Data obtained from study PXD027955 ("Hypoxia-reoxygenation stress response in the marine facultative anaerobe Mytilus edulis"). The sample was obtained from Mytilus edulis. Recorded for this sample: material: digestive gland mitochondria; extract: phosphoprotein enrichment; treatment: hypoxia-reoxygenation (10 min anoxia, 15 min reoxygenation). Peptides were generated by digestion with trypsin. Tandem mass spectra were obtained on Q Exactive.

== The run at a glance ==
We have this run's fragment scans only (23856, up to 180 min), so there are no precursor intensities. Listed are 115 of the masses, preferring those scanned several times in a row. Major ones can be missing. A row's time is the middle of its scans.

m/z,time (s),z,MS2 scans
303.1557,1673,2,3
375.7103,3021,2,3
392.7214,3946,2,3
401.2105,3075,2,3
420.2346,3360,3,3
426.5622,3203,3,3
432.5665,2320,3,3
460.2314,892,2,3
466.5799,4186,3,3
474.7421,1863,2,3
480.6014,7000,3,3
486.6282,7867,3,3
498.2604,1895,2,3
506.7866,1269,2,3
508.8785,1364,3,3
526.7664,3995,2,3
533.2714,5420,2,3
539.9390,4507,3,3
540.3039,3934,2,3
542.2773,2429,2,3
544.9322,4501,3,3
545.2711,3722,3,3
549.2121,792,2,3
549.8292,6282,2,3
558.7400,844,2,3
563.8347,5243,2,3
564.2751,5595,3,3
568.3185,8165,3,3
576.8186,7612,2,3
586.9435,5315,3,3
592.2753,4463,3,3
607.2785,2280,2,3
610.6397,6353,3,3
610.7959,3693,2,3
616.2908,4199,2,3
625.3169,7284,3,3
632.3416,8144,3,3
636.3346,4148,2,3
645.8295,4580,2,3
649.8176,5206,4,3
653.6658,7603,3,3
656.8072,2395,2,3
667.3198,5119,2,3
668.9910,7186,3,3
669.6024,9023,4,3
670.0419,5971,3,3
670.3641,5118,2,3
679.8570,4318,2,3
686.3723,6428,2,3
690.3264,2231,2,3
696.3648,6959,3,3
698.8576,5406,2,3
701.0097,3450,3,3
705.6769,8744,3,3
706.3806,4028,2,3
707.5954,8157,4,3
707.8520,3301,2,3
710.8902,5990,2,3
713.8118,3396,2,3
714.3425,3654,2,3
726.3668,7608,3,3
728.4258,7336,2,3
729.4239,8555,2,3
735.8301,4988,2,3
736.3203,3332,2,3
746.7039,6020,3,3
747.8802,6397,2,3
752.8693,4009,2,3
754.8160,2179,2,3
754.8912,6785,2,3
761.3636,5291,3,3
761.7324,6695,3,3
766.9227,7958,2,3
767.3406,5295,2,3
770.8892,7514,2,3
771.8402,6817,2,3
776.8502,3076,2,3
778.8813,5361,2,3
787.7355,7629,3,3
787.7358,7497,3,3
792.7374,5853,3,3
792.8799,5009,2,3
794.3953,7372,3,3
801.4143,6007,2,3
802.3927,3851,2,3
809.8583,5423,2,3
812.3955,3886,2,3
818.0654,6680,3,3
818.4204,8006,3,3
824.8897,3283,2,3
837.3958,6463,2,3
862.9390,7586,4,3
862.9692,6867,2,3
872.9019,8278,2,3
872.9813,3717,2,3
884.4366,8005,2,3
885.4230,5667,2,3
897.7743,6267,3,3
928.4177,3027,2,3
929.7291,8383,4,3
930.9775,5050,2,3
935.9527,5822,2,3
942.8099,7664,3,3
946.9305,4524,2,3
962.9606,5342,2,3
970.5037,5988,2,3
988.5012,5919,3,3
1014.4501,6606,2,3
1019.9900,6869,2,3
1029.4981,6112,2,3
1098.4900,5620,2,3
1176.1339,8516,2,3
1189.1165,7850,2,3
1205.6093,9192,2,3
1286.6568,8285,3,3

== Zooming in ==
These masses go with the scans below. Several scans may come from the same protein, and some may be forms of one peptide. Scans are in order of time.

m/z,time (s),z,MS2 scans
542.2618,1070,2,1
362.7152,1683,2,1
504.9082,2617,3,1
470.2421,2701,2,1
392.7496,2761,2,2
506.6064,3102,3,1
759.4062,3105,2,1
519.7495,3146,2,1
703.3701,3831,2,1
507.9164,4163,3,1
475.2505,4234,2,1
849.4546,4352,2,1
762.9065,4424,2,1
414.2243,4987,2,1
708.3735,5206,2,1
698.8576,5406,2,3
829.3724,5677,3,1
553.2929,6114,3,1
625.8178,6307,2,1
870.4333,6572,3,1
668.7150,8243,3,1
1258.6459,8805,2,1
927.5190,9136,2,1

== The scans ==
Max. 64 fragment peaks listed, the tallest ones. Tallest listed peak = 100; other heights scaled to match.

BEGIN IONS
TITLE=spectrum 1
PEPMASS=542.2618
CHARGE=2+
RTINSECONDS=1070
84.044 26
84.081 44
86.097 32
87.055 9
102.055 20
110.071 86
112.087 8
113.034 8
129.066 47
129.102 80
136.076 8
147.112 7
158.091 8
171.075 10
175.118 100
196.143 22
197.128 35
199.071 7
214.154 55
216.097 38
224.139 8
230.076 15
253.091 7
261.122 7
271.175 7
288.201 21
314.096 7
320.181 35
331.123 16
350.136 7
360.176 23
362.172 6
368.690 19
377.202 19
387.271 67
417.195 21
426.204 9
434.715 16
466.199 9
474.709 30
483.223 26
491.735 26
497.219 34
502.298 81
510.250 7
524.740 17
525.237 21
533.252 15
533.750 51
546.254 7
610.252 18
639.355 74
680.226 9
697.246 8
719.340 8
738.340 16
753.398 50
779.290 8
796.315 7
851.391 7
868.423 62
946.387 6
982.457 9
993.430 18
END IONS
Leading candidate: TNDNHDVLR (99%)
Annotated peaks: [(175.118, "y1"), (110.071, "immonium H"), (502.298, "y4"), (639.355, "y5"), (387.271, "y3"), (868.423, "y7"), (533.750, "prec-17^2"), (753.398, "y6"), (216.097, "b2"), (320.181, "y5^2"), (86.097, "immonium L/I"), (483.223, "y8-17^2"), (491.735, "y8^2"), (288.201, "y2"), (368.690, "y6-17^2"), (377.202, "y6^2"), (331.123, "b3"), (434.715, "y7^2"), (533.252, "prec-18^2"), (230.076, "int. ND"), (87.055, "immonium N"), (426.204, "y7-17^2"), (680.226, "b6-17"), (982.457, "y8"), (466.199, "int. NHDV"), (779.290, "b7-17"), (697.246, "b6"), (158.091, "y1-17"), (112.087, "immonium R-17"), (253.091, "int. HD"), (271.175, "y2-17"), (851.391, "y7-17"), (314.096, "b3-17"), (199.071, "b2-17"), (796.315, "b7")]

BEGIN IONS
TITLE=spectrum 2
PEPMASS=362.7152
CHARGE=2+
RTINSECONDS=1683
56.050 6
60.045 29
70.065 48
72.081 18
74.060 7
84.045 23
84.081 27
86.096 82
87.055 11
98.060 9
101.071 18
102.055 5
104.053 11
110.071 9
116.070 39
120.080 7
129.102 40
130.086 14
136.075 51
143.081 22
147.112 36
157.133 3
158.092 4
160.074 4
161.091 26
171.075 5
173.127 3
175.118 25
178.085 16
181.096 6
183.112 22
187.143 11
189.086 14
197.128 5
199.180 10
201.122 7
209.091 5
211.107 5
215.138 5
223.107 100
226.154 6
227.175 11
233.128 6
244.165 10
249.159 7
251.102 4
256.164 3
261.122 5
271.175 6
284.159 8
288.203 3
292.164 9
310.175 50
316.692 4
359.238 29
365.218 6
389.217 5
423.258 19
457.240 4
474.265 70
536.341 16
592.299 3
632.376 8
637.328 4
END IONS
Leading candidate: no confident match

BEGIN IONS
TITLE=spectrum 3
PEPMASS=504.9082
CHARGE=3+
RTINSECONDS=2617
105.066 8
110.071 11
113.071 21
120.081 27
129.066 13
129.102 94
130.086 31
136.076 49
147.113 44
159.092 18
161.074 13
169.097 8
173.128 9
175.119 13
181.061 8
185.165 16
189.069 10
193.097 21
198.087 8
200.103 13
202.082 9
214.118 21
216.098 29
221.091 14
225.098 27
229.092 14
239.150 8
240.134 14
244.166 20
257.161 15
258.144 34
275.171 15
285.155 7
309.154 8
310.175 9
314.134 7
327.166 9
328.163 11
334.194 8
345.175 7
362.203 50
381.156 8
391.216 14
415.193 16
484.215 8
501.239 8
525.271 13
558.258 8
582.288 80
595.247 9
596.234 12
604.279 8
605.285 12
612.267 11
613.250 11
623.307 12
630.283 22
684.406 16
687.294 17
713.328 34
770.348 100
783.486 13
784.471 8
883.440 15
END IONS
Leading candidate: VNNSSQIGMGYSQK (99%)
Annotated peaks: [(770.348, "y7"), (129.102, "y1-18"), (582.288, "y5"), (362.203, "y3"), (136.076, "immonium Y"), (147.113, "y1"), (713.328, "y6"), (258.144, "y2-17"), (130.086, "y1-17"), (216.098, "int. SQ"), (630.283, "b6"), (193.097, "int. GY-28"), (214.118, "b2"), (415.193, "b4"), (275.171, "y2"), (883.440, "y8"), (257.161, "y2-18"), (229.092, "int. NN"), (221.091, "int. GY"), (161.074, "int. GM-28"), (525.271, "y4"), (612.267, "b6-18"), (328.163, "b3"), (189.069, "int. GM"), (202.082, "int. NS"), (198.087, "int. SQ-18"), (484.215, "b5-18"), (345.175, "y3-17")]

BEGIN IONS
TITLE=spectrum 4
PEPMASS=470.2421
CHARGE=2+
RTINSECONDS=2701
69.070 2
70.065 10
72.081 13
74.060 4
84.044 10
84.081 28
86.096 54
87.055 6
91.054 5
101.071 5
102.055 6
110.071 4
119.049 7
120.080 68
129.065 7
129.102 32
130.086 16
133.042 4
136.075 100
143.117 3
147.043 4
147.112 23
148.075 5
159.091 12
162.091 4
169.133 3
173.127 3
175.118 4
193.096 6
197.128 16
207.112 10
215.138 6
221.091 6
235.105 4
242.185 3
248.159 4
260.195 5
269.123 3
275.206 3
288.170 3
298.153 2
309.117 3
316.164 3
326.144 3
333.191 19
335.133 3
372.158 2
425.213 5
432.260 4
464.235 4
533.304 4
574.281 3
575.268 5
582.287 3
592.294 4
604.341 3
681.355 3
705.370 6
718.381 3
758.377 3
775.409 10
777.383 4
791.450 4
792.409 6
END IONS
Leading candidate: FSLQSETK (95%)
Annotated peaks: [(120.080, "immonium F"), (86.096, "immonium L/I"), (129.102, "y1-18"), (84.081, "immonium K-17"), (147.112, "y1"), (130.086, "y1-17"), (207.112, "a2"), (84.044, "immonium E-18"), (102.055, "immonium E"), (705.370, "y6"), (792.409, "y7"), (575.268, "y5-17"), (101.071, "immonium Q"), (235.105, "b2"), (464.235, "y4"), (74.060, "immonium T"), (248.159, "y2"), (592.294, "y5"), (574.281, "y5-18")]
Likely co-fragmented peptide: YGNATVWK (2+), giving b2 221.091, y2 333.191, b3 335.133, y3 432.260, y4 533.304, y5 604.341, y6 718.381, y7 775.409

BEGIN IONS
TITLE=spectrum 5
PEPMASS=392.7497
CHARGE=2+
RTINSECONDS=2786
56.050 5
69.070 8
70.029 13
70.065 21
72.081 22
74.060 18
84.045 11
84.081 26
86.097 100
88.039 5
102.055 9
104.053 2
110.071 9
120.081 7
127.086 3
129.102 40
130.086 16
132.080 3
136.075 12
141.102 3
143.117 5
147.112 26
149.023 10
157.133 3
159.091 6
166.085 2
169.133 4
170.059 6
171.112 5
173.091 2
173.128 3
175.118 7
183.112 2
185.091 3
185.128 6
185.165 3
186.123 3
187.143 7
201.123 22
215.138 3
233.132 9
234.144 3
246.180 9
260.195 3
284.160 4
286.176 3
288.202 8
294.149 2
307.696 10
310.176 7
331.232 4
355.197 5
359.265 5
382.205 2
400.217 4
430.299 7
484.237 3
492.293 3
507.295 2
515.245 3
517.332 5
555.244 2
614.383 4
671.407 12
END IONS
Leading candidate: IGPSVAIK (99%)
Annotated peaks: [(86.097, "immonium L/I"), (129.102, "y1-18"), (84.081, "immonium K-17"), (147.112, "y1"), (72.081, "immonium V"), (70.065, "immonium P"), (130.086, "y1-17"), (671.407, "y7"), (307.696, "y6^2"), (430.299, "y4"), (185.128, "int. AI"), (143.117, "a2"), (517.332, "y5"), (355.197, "b4"), (171.112, "b2"), (614.383, "y6"), (284.160, "int. PSV"), (331.232, "y3"), (260.195, "y2"), (185.091, "int. PS"), (157.133, "int. AI-28"), (507.295, "b6-18")]

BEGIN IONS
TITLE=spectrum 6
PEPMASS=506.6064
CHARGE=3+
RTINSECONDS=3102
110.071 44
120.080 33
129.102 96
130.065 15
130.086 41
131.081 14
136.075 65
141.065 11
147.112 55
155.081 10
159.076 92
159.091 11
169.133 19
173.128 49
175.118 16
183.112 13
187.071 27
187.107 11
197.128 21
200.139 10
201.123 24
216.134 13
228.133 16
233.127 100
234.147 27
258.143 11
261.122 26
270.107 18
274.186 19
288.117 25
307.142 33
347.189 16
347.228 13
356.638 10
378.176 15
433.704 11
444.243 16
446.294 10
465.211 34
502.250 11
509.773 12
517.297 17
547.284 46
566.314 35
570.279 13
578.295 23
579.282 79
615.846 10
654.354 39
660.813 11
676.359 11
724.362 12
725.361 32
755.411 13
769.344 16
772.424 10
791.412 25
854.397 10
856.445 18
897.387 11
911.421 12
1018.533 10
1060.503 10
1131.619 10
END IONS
Leading candidate: DATVLNIHHGIAEK (99%)
Annotated peaks: [(129.102, "y1-18"), (159.076, "a2"), (147.112, "y1"), (110.071, "immonium H"), (130.086, "y1-17"), (654.354, "y6"), (566.314, "y10^2"), (187.071, "b2"), (288.117, "b3"), (791.412, "y7"), (270.107, "b3-18"), (517.297, "y5"), (444.243, "y8-17^2"), (347.189, "y3"), (509.773, "y9^2"), (502.250, "int. NIHH"), (258.143, "y2-18"), (1018.533, "y9"), (615.846, "y11^2"), (1131.619, "y10")]

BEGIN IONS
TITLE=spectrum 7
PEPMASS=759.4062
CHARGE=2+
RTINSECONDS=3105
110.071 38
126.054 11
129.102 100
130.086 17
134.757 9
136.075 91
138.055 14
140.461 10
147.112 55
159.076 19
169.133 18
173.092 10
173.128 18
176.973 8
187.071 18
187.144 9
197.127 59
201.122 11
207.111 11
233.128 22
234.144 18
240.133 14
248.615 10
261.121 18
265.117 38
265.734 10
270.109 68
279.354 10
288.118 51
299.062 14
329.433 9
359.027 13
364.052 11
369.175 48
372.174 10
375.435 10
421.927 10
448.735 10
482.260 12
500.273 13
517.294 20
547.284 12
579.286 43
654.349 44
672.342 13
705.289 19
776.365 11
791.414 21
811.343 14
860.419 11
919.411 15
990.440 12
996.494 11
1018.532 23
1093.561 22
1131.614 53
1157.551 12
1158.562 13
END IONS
Same neutral mass as scan 6, at another charge and at about the same time. Shared peaks include scan 6's b2, b3, y1, y5, y6, y7, y9 and y10.
Leading candidate: DATVLNIHHGIAEK (99%)
Annotated peaks: [(129.102, "y1-18"), (270.109, "b3-18"), (147.112, "y1"), (1131.614, "y10"), (288.118, "b3"), (369.175, "b4-18"), (654.349, "y6"), (110.071, "immonium H"), (1018.532, "y9"), (791.414, "y7"), (517.294, "y5"), (159.076, "a2"), (187.071, "b2"), (130.086, "y1-17"), (500.273, "b5"), (482.260, "b5-18")]

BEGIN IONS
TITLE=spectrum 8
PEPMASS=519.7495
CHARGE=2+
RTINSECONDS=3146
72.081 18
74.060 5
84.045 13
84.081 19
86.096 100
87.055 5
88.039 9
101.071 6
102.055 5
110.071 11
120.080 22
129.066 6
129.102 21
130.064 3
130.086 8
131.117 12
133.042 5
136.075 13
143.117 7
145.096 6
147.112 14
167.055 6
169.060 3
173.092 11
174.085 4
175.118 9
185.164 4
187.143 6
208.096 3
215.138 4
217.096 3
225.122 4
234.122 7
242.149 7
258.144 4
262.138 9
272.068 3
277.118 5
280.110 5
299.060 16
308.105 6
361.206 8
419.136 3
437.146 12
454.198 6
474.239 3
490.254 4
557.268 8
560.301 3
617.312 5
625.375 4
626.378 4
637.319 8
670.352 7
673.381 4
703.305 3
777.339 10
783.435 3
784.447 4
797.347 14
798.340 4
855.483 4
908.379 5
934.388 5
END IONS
Leading candidate: IQC[Carbamidomethyl]FEVDK (99%)
Annotated peaks: [(86.096, "immonium L/I"), (120.080, "immonium F"), (129.102, "y1-18"), (84.081, "immonium K-17"), (72.081, "immonium V"), (147.112, "y1"), (797.347, "y6"), (84.045, "immonium E-18"), (437.146, "int. C[Carbamidomethyl]FE"), (262.138, "y2"), (88.039, "immonium D"), (130.086, "y1-17"), (637.319, "y5"), (361.206, "y3"), (242.149, "b2"), (101.071, "immonium Q"), (308.105, "int. C[Carbamidomethyl]F"), (454.198, "y7-18^2"), (102.055, "immonium E"), (280.110, "int. C[Carbamidomethyl]F-28"), (277.118, "int. FE"), (908.379, "y7-17"), (133.042, "immonium C(cam)"), (490.254, "y4"), (225.122, "b2-17"), (419.136, "int. C[Carbamidomethyl]FE-18")]

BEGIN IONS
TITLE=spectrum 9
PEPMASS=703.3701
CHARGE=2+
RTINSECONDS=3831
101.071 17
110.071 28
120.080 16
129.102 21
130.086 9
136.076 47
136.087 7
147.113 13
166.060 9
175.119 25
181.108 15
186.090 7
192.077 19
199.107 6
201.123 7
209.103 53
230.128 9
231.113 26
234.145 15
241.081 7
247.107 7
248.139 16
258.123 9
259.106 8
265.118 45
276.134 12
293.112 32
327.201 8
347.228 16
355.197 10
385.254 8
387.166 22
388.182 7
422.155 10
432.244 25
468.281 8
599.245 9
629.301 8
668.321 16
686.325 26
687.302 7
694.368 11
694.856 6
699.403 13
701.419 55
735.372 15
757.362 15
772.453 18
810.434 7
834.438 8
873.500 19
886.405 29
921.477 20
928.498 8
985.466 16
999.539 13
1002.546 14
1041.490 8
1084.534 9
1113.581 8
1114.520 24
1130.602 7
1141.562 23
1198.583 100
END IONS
Leading candidate: QFQETAPTGVLSK (99%)
Annotated peaks: [(701.419, "y7"), (387.166, "b3-17"), (129.102, "y1-18"), (873.500, "y9"), (772.453, "y8"), (101.071, "a1"), (347.228, "y3"), (120.080, "immonium F"), (248.139, "a2"), (234.145, "y2"), (1002.546, "y10"), (147.113, "y1"), (276.134, "b2"), (694.368, "prec-18^2"), (355.197, "int. PTGV"), (130.086, "y1-17"), (258.123, "b2-18"), (1113.581, "y11-17"), (468.281, "int. PTGVL"), (1041.490, "b10-18"), (259.106, "b2-17"), (1130.602, "y11"), (687.302, "b6-18"), (694.856, "prec-17^2")]

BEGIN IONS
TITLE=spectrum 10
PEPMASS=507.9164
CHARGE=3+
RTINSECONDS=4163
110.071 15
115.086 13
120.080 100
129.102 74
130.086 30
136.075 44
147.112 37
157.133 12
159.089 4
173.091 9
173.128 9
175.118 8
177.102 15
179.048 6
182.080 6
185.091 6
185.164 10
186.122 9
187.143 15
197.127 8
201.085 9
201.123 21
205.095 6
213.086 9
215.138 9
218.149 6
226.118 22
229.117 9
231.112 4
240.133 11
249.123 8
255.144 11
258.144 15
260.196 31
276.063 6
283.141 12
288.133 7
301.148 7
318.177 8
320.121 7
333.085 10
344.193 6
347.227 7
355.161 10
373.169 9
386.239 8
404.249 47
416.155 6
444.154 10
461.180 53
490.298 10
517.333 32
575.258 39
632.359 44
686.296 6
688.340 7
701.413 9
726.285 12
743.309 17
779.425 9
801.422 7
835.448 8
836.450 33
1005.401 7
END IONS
Leading candidate: KGDC[Carbamidomethyl]PQGFDIGSIK (99%)
Annotated peaks: [(120.080, "immonium F"), (129.102, "y1-18"), (461.180, "b4"), (404.249, "y4"), (632.359, "y6"), (147.112, "y1"), (836.450, "y8"), (517.333, "y5"), (260.196, "y2"), (130.086, "y1-17"), (226.118, "int. PQ"), (201.123, "int. SI"), (743.309, "b7"), (258.144, "int. IGS"), (177.102, "int. GF-28"), (283.141, "b3-18"), (726.285, "b7-17"), (240.133, "int. IGS-18"), (444.154, "b4-17"), (333.085, "int. GDC[Carbamidomethyl]"), (373.169, "int. DIGS"), (173.128, "int. SI-28"), (779.425, "y7"), (186.122, "b2"), (229.117, "int. DI"), (386.239, "y4-18"), (347.227, "y3"), (1005.401, "b9"), (301.148, "b3"), (320.121, "int. GFD"), (205.095, "int. GF"), (276.063, "int. DC[Carbamidomethyl]"), (686.296, "b6")]

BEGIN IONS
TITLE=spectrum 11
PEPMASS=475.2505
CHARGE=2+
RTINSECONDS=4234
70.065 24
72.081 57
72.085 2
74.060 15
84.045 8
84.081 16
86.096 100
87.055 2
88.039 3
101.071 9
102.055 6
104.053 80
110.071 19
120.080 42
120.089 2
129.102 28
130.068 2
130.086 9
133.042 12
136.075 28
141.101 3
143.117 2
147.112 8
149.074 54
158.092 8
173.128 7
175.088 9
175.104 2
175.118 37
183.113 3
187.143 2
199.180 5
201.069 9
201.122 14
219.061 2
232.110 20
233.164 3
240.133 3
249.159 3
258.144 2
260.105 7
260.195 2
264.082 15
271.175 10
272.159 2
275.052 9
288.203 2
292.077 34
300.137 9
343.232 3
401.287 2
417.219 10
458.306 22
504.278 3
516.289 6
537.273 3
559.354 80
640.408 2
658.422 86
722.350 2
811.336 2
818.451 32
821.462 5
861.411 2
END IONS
Leading candidate: MC[Carbamidomethyl]VTGLIR (99%)
Annotated peaks: [(86.096, "immonium L/I"), (658.422, "y6"), (104.053, "immonium M"), (559.354, "y5"), (72.081, "immonium V"), (175.118, "y1"), (292.077, "b2"), (818.451, "y7"), (458.306, "y4"), (232.110, "int. C[Carbamidomethyl]V-28"), (74.060, "immonium T"), (264.082, "a2"), (201.122, "int. VT"), (133.042, "immonium C(cam)"), (271.175, "y2-17"), (158.092, "y1-17"), (173.128, "int. VT-28"), (260.105, "int. C[Carbamidomethyl]V"), (183.113, "int. VT-18"), (240.133, "int. VTG-18"), (640.408, "y6-18"), (288.203, "y2"), (258.144, "int. VTG"), (272.159, "int. TGL"), (401.287, "y3")]

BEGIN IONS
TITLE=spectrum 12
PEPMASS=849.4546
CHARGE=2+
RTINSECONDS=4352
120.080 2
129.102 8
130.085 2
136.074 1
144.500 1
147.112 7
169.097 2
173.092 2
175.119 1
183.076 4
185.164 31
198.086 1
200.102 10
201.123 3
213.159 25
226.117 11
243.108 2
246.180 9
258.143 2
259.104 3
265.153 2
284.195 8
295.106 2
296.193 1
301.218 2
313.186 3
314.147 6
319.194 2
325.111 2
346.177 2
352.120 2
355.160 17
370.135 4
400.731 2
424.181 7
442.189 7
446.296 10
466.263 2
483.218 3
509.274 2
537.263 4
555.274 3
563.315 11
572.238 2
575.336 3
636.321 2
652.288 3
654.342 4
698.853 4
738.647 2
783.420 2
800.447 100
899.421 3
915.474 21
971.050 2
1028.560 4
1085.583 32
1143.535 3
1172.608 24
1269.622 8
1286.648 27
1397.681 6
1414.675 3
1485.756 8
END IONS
Leading candidate: VLAQNSGLDPQESIVK (99%)
Annotated peaks: [(800.447, "y7"), (1085.583, "y10"), (185.164, "a2"), (1286.648, "y12"), (213.159, "b2"), (1172.608, "y11"), (915.474, "y8"), (355.160, "int. PQE"), (226.117, "int. PQ"), (446.296, "y4"), (200.102, "int. AQ"), (246.180, "y2"), (284.195, "b3"), (129.102, "y1-18"), (1485.756, "y14"), (1269.622, "y12-17"), (442.189, "int. PQES"), (147.112, "y1"), (1397.681, "y13-17"), (314.147, "int. AQN"), (698.853, "y13-18^2"), (1028.560, "y9"), (654.342, "int. PQESIV"), (575.336, "y5"), (313.186, "int. LAQ"), (555.274, "int. PQESI"), (259.104, "int. NSG"), (201.123, "int. SI"), (243.108, "int. QN"), (509.274, "b5-17"), (130.085, "y1-17"), (258.143, "int. SGL")]

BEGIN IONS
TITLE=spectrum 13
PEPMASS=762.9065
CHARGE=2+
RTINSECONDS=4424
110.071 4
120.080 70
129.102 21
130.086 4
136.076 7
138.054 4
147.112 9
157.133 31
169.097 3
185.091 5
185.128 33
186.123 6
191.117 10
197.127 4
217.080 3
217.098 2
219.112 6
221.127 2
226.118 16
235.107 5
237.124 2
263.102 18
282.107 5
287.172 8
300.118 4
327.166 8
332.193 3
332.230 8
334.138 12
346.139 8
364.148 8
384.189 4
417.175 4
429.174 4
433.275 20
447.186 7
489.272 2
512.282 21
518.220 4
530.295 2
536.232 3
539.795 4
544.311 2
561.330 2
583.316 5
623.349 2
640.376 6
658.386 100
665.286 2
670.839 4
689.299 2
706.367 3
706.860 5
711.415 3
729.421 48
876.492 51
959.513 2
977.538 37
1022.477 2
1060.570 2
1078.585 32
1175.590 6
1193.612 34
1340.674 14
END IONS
Leading candidate: LAFDTTFAPQTGKK (99%)
Annotated peaks: [(658.386, "y6"), (120.080, "immonium F"), (876.492, "y8"), (729.421, "y7"), (977.538, "y9"), (1193.612, "y11"), (185.128, "b2"), (1078.585, "y10"), (157.133, "a2"), (129.102, "y1-18"), (512.282, "int. PQTGK"), (433.275, "y4"), (263.102, "int. FD"), (226.118, "int. PQ"), (1340.674, "y12"), (334.138, "int. AFD"), (191.117, "int. AF-28"), (147.112, "y1"), (364.148, "int. FDT"), (327.166, "int. PQT"), (287.172, "int. TGK"), (332.230, "y3"), (346.139, "int. FDT-18"), (219.112, "int. AF"), (640.376, "y6-18"), (186.123, "int. GK"), (235.107, "int. FD-28"), (670.839, "y12^2"), (539.795, "y10^2"), (130.086, "y1-17"), (384.189, "int. PQTG"), (706.367, "y13^2"), (711.415, "y7-18"), (332.193, "b3"), (169.097, "int. AP"), (217.080, "int. DT"), (561.330, "y5"), (489.272, "y9^2"), (544.311, "y5-17"), (1060.570, "y10-18")]

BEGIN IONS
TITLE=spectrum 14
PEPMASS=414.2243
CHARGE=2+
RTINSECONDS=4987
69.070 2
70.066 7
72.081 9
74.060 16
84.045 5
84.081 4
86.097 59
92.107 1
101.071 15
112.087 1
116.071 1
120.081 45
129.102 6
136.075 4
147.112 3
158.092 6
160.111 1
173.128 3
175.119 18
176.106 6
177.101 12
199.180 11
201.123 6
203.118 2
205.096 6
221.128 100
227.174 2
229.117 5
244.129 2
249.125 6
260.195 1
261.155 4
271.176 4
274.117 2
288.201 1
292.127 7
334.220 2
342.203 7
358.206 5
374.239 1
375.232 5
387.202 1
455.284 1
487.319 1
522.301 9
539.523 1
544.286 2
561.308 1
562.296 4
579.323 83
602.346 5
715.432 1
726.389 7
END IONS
Leading candidate: TFGFSLR (99%)
Annotated peaks: [(221.128, "a2"), (579.323, "y5"), (86.097, "immonium L/I"), (120.081, "immonium F"), (175.119, "y1"), (74.060, "a1"), (177.101, "int. FG-28"), (522.301, "y4"), (726.389, "y6"), (292.127, "int. GFS"), (201.123, "int. SL"), (158.092, "y1-17"), (249.125, "b2"), (205.096, "int. FG"), (358.206, "y3-17"), (375.232, "y3"), (562.296, "y5-17"), (271.176, "y2-17"), (173.128, "int. SL-28"), (274.117, "int. GFS-18"), (561.308, "y5-18"), (288.201, "y2"), (112.087, "immonium R-17")]

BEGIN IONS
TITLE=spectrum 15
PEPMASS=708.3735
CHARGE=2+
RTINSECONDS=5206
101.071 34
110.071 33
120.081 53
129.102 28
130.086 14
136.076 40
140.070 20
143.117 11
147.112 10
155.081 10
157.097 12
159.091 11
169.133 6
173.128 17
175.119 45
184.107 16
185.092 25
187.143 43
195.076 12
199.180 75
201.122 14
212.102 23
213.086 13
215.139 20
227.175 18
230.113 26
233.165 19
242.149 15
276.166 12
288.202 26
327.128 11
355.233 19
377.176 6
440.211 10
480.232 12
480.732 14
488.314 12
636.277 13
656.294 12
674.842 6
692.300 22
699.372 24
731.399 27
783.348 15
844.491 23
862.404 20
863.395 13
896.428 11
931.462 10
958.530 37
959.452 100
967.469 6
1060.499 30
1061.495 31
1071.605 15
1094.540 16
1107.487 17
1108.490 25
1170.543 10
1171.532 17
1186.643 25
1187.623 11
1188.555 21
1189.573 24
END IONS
Leading candidate: QTDLNLNEVITR (90%); else IIQTPGLWESDR with an M+1 precursor (5%)
Annotated peaks for the leading candidate: [(175.119, "y1"), (958.530, "y8"), (101.071, "a1"), (731.399, "y6"), (230.113, "b2"), (1186.643, "y10"), (699.372, "prec-18^2"), (212.102, "b2-18"), (844.491, "y7"), (1071.605, "y9"), (213.086, "b2-17"), (488.314, "y4"), (276.166, "y2"), (327.128, "b3-18"), (440.211, "b4-18")]

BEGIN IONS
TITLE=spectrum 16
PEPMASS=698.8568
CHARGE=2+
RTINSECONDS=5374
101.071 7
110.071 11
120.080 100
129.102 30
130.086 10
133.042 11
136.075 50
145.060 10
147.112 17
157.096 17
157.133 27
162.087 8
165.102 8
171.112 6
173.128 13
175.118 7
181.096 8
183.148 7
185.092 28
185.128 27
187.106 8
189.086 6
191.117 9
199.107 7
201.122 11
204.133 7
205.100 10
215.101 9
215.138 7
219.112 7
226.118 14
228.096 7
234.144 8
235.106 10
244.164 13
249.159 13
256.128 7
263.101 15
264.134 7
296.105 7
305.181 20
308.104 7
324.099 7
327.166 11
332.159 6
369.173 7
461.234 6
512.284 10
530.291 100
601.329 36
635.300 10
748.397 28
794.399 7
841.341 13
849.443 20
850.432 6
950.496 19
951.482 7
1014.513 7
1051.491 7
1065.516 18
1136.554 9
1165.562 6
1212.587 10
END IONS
Relative to scan 13, this peptide measures about 128.10 Da lighter. Recurring here: that scan's b2 and y1. Moved by the same mass: that scan's y3 to 204.133 (y2 here), y4 to 305.181 (y3 here), y6 to 530.291 (y5 here), y7 to 601.329 (y6 here), y8 to 748.397 (y7 here).
Leading candidate: LAFDTTFAPQTGK (99%)
Annotated peaks: [(120.080, "immonium F"), (530.291, "y5"), (601.329, "y6"), (129.102, "y1-18"), (748.397, "y7"), (185.128, "b2"), (157.133, "a2"), (849.443, "y8"), (305.181, "y3"), (950.496, "y9"), (1065.516, "y10"), (147.112, "y1"), (263.101, "int. FD"), (226.118, "int. PQ"), (327.166, "int. PQT"), (130.086, "y1-17"), (235.106, "int. FD-28"), (512.284, "y5-18"), (1212.587, "y11"), (191.117, "int. AF-28"), (187.106, "y2-17"), (101.071, "immonium Q"), (219.112, "int. AF"), (204.133, "y2")]

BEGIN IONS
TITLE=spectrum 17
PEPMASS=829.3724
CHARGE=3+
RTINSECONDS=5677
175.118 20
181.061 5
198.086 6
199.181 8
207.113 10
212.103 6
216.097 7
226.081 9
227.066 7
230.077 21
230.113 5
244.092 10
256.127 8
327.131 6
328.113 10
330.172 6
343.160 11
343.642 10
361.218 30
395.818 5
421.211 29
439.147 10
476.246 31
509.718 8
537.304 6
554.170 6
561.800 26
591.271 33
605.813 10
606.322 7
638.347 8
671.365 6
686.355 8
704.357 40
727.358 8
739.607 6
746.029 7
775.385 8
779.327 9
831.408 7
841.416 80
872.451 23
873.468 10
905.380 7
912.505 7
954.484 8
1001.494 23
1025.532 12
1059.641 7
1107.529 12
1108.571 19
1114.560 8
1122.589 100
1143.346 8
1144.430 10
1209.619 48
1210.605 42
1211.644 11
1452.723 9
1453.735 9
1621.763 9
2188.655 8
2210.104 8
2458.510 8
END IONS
Leading candidate: QDTEDGGNANGWSPTIHLDDSVR with an M+2 precursor (55%); else QDTEDGGNAN[Deamidated]GWSPTIHLDDSVR with an M+1 precursor (30%); else QDTEDGGN[Deamidated]ANGWSPTIHLDDSVR with an M+1 precursor (5%)
Annotated peaks for the leading candidate: [(841.416, "y7"), (704.357, "y6"), (591.271, "y5"), (476.246, "y4"), (361.218, "y3"), (421.211, "y7^2"), (230.077, "int. DGG"), (175.118, "y1"), (244.092, "b2"), (328.113, "b3-17"), (226.081, "b2-18"), (216.097, "a2"), (227.066, "b2-17"), (327.131, "b3-18"), (230.113, "y4-17^2")]

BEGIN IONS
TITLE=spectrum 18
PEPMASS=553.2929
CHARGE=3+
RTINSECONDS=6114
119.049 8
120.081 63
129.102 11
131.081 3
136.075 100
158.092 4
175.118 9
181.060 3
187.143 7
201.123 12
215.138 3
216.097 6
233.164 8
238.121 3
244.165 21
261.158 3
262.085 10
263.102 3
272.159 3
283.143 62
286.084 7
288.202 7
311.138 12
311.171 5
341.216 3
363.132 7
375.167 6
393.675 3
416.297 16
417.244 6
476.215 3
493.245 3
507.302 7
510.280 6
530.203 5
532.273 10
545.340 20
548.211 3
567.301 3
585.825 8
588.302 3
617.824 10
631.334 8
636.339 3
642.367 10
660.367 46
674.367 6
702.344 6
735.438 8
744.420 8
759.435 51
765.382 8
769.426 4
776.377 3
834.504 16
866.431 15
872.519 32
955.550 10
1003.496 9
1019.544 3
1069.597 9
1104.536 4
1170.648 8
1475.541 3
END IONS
Leading candidate: YFLTNM[Oxidation]LVDELRK (99%)
Annotated peaks: [(136.075, "immonium Y"), (120.081, "immonium F"), (283.143, "a2"), (759.435, "y6"), (660.367, "y5"), (872.519, "y7"), (545.340, "y4"), (416.297, "y3"), (311.138, "b2"), (129.102, "y1-18"), (642.367, "y11-64^2"), (955.550, "y8-64"), (617.824, "y10^2"), (262.085, "int. NM[Oxidation]"), (1069.597, "y9-64"), (233.164, "int. FL-28"), (1170.648, "y10-64"), (585.825, "y10-64^2"), (187.143, "int. LT-28"), (363.132, "int. TNM[Oxidation]"), (510.280, "y8^2"), (216.097, "int. TN"), (375.167, "int. NM[Oxidation]L"), (674.367, "y11^2"), (476.215, "int. LTNM[Oxidation]"), (1019.544, "y8"), (567.301, "y9^2"), (261.158, "int. FL"), (215.138, "int. LT")]

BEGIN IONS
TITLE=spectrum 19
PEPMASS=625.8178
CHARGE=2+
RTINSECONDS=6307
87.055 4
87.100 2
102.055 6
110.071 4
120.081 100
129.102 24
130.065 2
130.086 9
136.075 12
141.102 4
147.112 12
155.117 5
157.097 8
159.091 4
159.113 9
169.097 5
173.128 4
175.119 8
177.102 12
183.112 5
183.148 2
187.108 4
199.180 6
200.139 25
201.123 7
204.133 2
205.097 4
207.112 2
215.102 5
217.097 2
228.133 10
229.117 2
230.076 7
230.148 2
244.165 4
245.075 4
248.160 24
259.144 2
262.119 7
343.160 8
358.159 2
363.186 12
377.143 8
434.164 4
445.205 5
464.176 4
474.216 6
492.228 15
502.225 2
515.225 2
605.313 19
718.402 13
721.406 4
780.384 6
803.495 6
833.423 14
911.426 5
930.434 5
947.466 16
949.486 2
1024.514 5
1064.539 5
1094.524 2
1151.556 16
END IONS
Leading candidate: VGFNDLLEDTK (99%)
Annotated peaks: [(120.081, "immonium F"), (248.160, "y2"), (129.102, "a2"), (605.313, "y5"), (947.466, "y8"), (1151.556, "y10"), (492.228, "y4"), (833.423, "y7"), (718.402, "y6"), (147.112, "y1"), (177.102, "int. GF-28"), (363.186, "y3"), (130.086, "y1-17"), (343.160, "int. NDL"), (377.143, "int. FND"), (157.097, "b2"), (262.119, "int. FN"), (201.123, "int. DL-28"), (230.076, "int. ND"), (474.216, "y4-18"), (102.055, "immonium E"), (930.434, "y8-17"), (245.075, "int. ED"), (205.097, "int. GF"), (87.055, "immonium N"), (434.164, "int. GFND"), (358.159, "int. LED"), (1094.524, "y9"), (230.148, "y2-18"), (229.117, "int. DL"), (515.225, "b5-18")]

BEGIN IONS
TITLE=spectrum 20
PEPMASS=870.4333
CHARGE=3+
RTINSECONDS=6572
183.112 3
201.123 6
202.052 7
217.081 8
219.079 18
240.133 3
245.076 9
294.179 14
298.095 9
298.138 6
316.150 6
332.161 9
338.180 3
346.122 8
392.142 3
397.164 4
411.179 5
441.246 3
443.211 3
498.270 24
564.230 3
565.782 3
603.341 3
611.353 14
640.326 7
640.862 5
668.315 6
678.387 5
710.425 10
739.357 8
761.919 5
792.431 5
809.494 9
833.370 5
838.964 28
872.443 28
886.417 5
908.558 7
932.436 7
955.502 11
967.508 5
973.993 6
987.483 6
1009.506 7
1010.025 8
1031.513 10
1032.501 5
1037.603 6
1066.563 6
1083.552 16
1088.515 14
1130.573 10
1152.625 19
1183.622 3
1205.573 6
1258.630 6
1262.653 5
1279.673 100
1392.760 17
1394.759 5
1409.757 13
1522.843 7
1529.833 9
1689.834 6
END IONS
Leading candidate: VTDEFASAVC[Carbamidomethyl]HLPVQYNQVIYR (99%)
Annotated peaks: [(1279.673, "y10"), (1392.760, "y11"), (1083.552, "y8"), (955.502, "y7"), (1529.833, "y12"), (346.122, "int. TDE"), (1009.506, "y17^2"), (316.150, "b3"), (973.993, "y16^2"), (1689.834, "y13"), (201.123, "b2"), (298.138, "b3-18"), (411.179, "int. C[Carbamidomethyl]HL"), (1262.653, "y10-17"), (792.431, "y6"), (678.387, "y5"), (397.164, "int. VC[Carbamidomethyl]H"), (392.142, "int. DEF"), (183.112, "b2-18"), (338.180, "y2")]
Likely co-fragmented peptide: AM[Oxidation]IEKDEVVVIGFFK (2+), giving b2 219.079, y2 294.179, b3 332.161, y3 441.246, y4 498.270, y5 611.353, b7 833.370, y8 908.558, b8 932.436, y9 1037.603, b10 1130.573, y10 1152.625, y12 1409.757, y13 1522.843

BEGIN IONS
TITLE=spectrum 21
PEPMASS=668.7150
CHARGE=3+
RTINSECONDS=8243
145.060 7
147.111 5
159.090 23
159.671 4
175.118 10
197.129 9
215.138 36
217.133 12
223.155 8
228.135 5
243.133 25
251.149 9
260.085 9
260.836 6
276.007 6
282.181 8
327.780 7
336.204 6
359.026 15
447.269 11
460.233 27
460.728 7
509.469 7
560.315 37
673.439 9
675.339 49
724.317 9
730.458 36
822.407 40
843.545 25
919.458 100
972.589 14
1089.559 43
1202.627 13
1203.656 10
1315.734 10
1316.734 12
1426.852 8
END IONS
Leading candidate: IEPVLHLLGIPFDTNVAR (99%)
Annotated peaks: [(919.458, "y8"), (675.339, "y6"), (1089.559, "y10"), (822.407, "y7"), (560.315, "y5"), (215.138, "a2"), (460.233, "y8^2"), (243.133, "b2"), (972.589, "b9"), (1316.734, "y12 13C"), (447.269, "int. PVLH"), (175.118, "y1"), (1315.734, "y12"), (673.439, "int. PVLHLL"), (251.149, "int. LH"), (197.129, "int. PV"), (223.155, "int. LH-28")]

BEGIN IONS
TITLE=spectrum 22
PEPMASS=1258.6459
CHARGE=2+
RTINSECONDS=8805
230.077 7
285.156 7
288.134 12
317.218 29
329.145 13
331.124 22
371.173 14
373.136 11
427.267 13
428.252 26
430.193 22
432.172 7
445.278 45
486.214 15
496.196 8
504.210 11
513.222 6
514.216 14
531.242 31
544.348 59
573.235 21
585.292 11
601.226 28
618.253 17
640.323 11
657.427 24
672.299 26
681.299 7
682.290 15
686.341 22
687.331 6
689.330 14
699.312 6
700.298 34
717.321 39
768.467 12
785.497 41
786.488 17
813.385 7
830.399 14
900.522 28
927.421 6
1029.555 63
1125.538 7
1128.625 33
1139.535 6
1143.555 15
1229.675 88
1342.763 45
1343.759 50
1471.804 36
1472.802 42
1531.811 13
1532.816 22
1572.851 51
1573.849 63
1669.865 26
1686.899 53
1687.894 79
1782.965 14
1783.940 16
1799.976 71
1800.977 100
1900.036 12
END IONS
Leading candidate: WTTDNVLNTEITVEDQIVQGLK (99%)
Annotated peaks: [(1800.977, "y16 13C"), (1229.675, "y11"), (1687.894, "y15 13C"), (1799.976, "y16"), (1029.555, "y9"), (1573.849, "y14 13C"), (544.348, "y5"), (1686.899, "y15"), (1572.851, "y14"), (1343.759, "y12 13C"), (1342.763, "y12"), (445.278, "y4"), (1472.802, "y13 13C"), (785.497, "y7"), (717.321, "b6"), (1471.804, "y13"), (700.298, "b6-17"), (1128.625, "y10"), (317.218, "y3"), (601.226, "b5-17"), (900.522, "y8"), (428.252, "y4-17"), (1669.865, "y15-17"), (657.427, "y6"), (331.124, "int. TDN"), (430.193, "int. TDNV"), (618.253, "b5"), (371.173, "b3-18"), (689.330, "a6"), (830.399, "b7"), (1782.965, "y16-17"), (427.267, "y4-18"), (329.145, "int. DNV"), (288.134, "b2"), (768.467, "y7-17"), (504.210, "b4"), (373.136, "int. EDQ"), (813.385, "b7-17"), (230.077, "int. DN"), (432.172, "int. TTDN"), (285.156, "int. VQG"), (927.421, "b8-17"), (699.312, "b6-18")]

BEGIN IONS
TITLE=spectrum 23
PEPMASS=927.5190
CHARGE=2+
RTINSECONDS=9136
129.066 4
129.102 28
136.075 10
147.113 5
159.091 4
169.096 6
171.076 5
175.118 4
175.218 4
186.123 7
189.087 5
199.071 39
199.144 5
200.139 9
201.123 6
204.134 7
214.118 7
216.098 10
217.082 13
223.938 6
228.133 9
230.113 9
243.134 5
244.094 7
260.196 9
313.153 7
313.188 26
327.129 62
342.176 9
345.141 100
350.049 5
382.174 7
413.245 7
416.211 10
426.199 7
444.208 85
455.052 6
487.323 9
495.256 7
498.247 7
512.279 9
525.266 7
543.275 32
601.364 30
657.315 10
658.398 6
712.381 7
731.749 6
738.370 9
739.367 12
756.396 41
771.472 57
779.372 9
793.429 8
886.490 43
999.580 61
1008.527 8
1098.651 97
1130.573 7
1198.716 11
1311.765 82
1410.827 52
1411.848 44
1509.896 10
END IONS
Leading candidate: DTQVVNVVLDGINNILK (99%)
Annotated peaks: [(345.141, "b3"), (1098.651, "y10"), (444.208, "b4"), (1311.765, "y12"), (327.129, "b3-18"), (999.580, "y9"), (771.472, "y7"), (1410.827, "y13"), (886.490, "y8"), (756.396, "b7"), (199.071, "b2-18"), (543.275, "b5"), (601.364, "y5"), (129.102, "y1-18"), (313.188, "int. VVN"), (217.082, "b2"), (739.367, "b7-17"), (1509.896, "y14"), (657.315, "b6"), (416.211, "a4"), (228.133, "int. QV"), (487.323, "y4"), (738.370, "b7-18"), (230.113, "int. TQ"), (342.176, "int. INN"), (260.196, "y2"), (200.139, "int. QV-28"), (525.266, "b5-18"), (214.118, "int. VN"), (186.123, "int. VN-28"), (426.199, "b4-18"), (199.144, "int. VV"), (189.087, "a2"), (147.113, "y1")]

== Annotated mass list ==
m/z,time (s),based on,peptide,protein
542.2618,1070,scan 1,TNDNHDVLR,MACPF domain-containing protein (A0A8S3TEP1)
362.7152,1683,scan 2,not assigned,-
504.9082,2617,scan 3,VNNSSQIGMGYSQK,VDAC2 (A0A8S3SPQ5)
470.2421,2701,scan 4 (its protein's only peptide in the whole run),FSLQSETK,DEX1 C-terminal domain-containing protein (A0A8S3QCX2) (rests on one peptide)
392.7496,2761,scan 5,IGPSVAIK,Uncharacterized protein (A0A8S3S6K8)
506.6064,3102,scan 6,DATVLNIHHGIAEK,Uncharacterized protein (A0A8S3S6K8)
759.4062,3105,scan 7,DATVLNIHHGIAEK,Uncharacterized protein (A0A8S3S6K8)
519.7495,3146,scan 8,IQC[Carbamidomethyl]FEVDK,Uncharacterized protein (A0A8S3S6K8)
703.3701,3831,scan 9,QFQETAPTGVLSK,Sperm flagellar protein 2 (A0A8S3S1H1)
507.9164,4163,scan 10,KGDC[Carbamidomethyl]PQGFDIGSIK,MACPF domain-containing protein (A0A8S3TEP1)
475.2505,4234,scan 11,MC[Carbamidomethyl]VTGLIR,Large ribosomal subunit protein bL17m (A0A8S3TEI0)
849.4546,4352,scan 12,VLAQNSGLDPQESIVK,CCT6 (A0A8S3R7S1)
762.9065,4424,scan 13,LAFDTTFAPQTGKK,VDAC2 (A0A8S3SPQ5)
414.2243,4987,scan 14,TFGFSLR,Letm1 RBD domain-containing protein (A0A8S3TZA9)
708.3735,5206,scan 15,QTDLNLNEVITR,Sperm flagellar protein 2 (A0A8S3S1H1)
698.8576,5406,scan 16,LAFDTTFAPQTGK,VDAC2 (A0A8S3SPQ5)
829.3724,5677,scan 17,QDTEDGGNANGWSPTIHLDDSVR with an M+2 precursor (uncertain),MACPF domain-containing protein (A0A8S3TEP1)
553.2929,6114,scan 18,YFLTNM[Oxidation]LVDELRK,Large ribosomal subunit protein bL17m (A0A8S3TEI0)
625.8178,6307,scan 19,VGFNDLLEDTK,Letm1 RBD domain-containing protein (A0A8S3TZA9)
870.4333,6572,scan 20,VTDEFASAVC[Carbamidomethyl]HLPVQYNQVIYR,MACPF domain-containing protein (A0A8S3TEP1)
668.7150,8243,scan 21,IEPVLHLLGIPFDTNVAR,Sperm flagellar protein 2 (A0A8S3S1H1)
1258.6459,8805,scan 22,WTTDNVLNTEITVEDQIVQGLK,VDAC2 (A0A8S3SPQ5)
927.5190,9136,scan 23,DTQVVNVVLDGINNILK,Importin subunit alpha (A0A8S3VH45)

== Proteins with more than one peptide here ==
- Scans 1, 10, 17 and 20: 4 peptides of MACPF domain-containing protein (MEDL_42366, A0A8S3TEP1). These scans cover residues 37-45, 70-91, 282-304 and 338-351 of its 476 residues.
- Scans 3, 13, 16 and 22: 4 peptides of VDAC2 (MEDL_32492, A0A8S3SPQ5). These scans cover residues 113-148 and 275-288 of its 321 residues.
- Scans 5, 6, 7 and 8: 3 peptides of Uncharacterized protein (MEDL_27733, A0A8S3S6K8). These scans cover residues 137-158 and 252-259 of its 465 residues.
- Scans 9, 15 and 21: 3 peptides of Sperm flagellar protein 2 (MEDL_24799, A0A8S3S1H1). These scans cover residues 66-83, 147-158 and 1557-1569 of its 1870 residues.
- Scans 11 and 18: 2 peptides of Large ribosomal subunit protein bL17m (MEDL_42786, A0A8S3TEI0). These scans cover residues 33-40 and 146-158 of its 213 residues.
- Scans 14 and 19: 2 peptides of Letm1 RBD domain-containing protein (MEDL_48394, A0A8S3TZA9). These scans cover residues 70-80 and 242-248 of its 594 residues.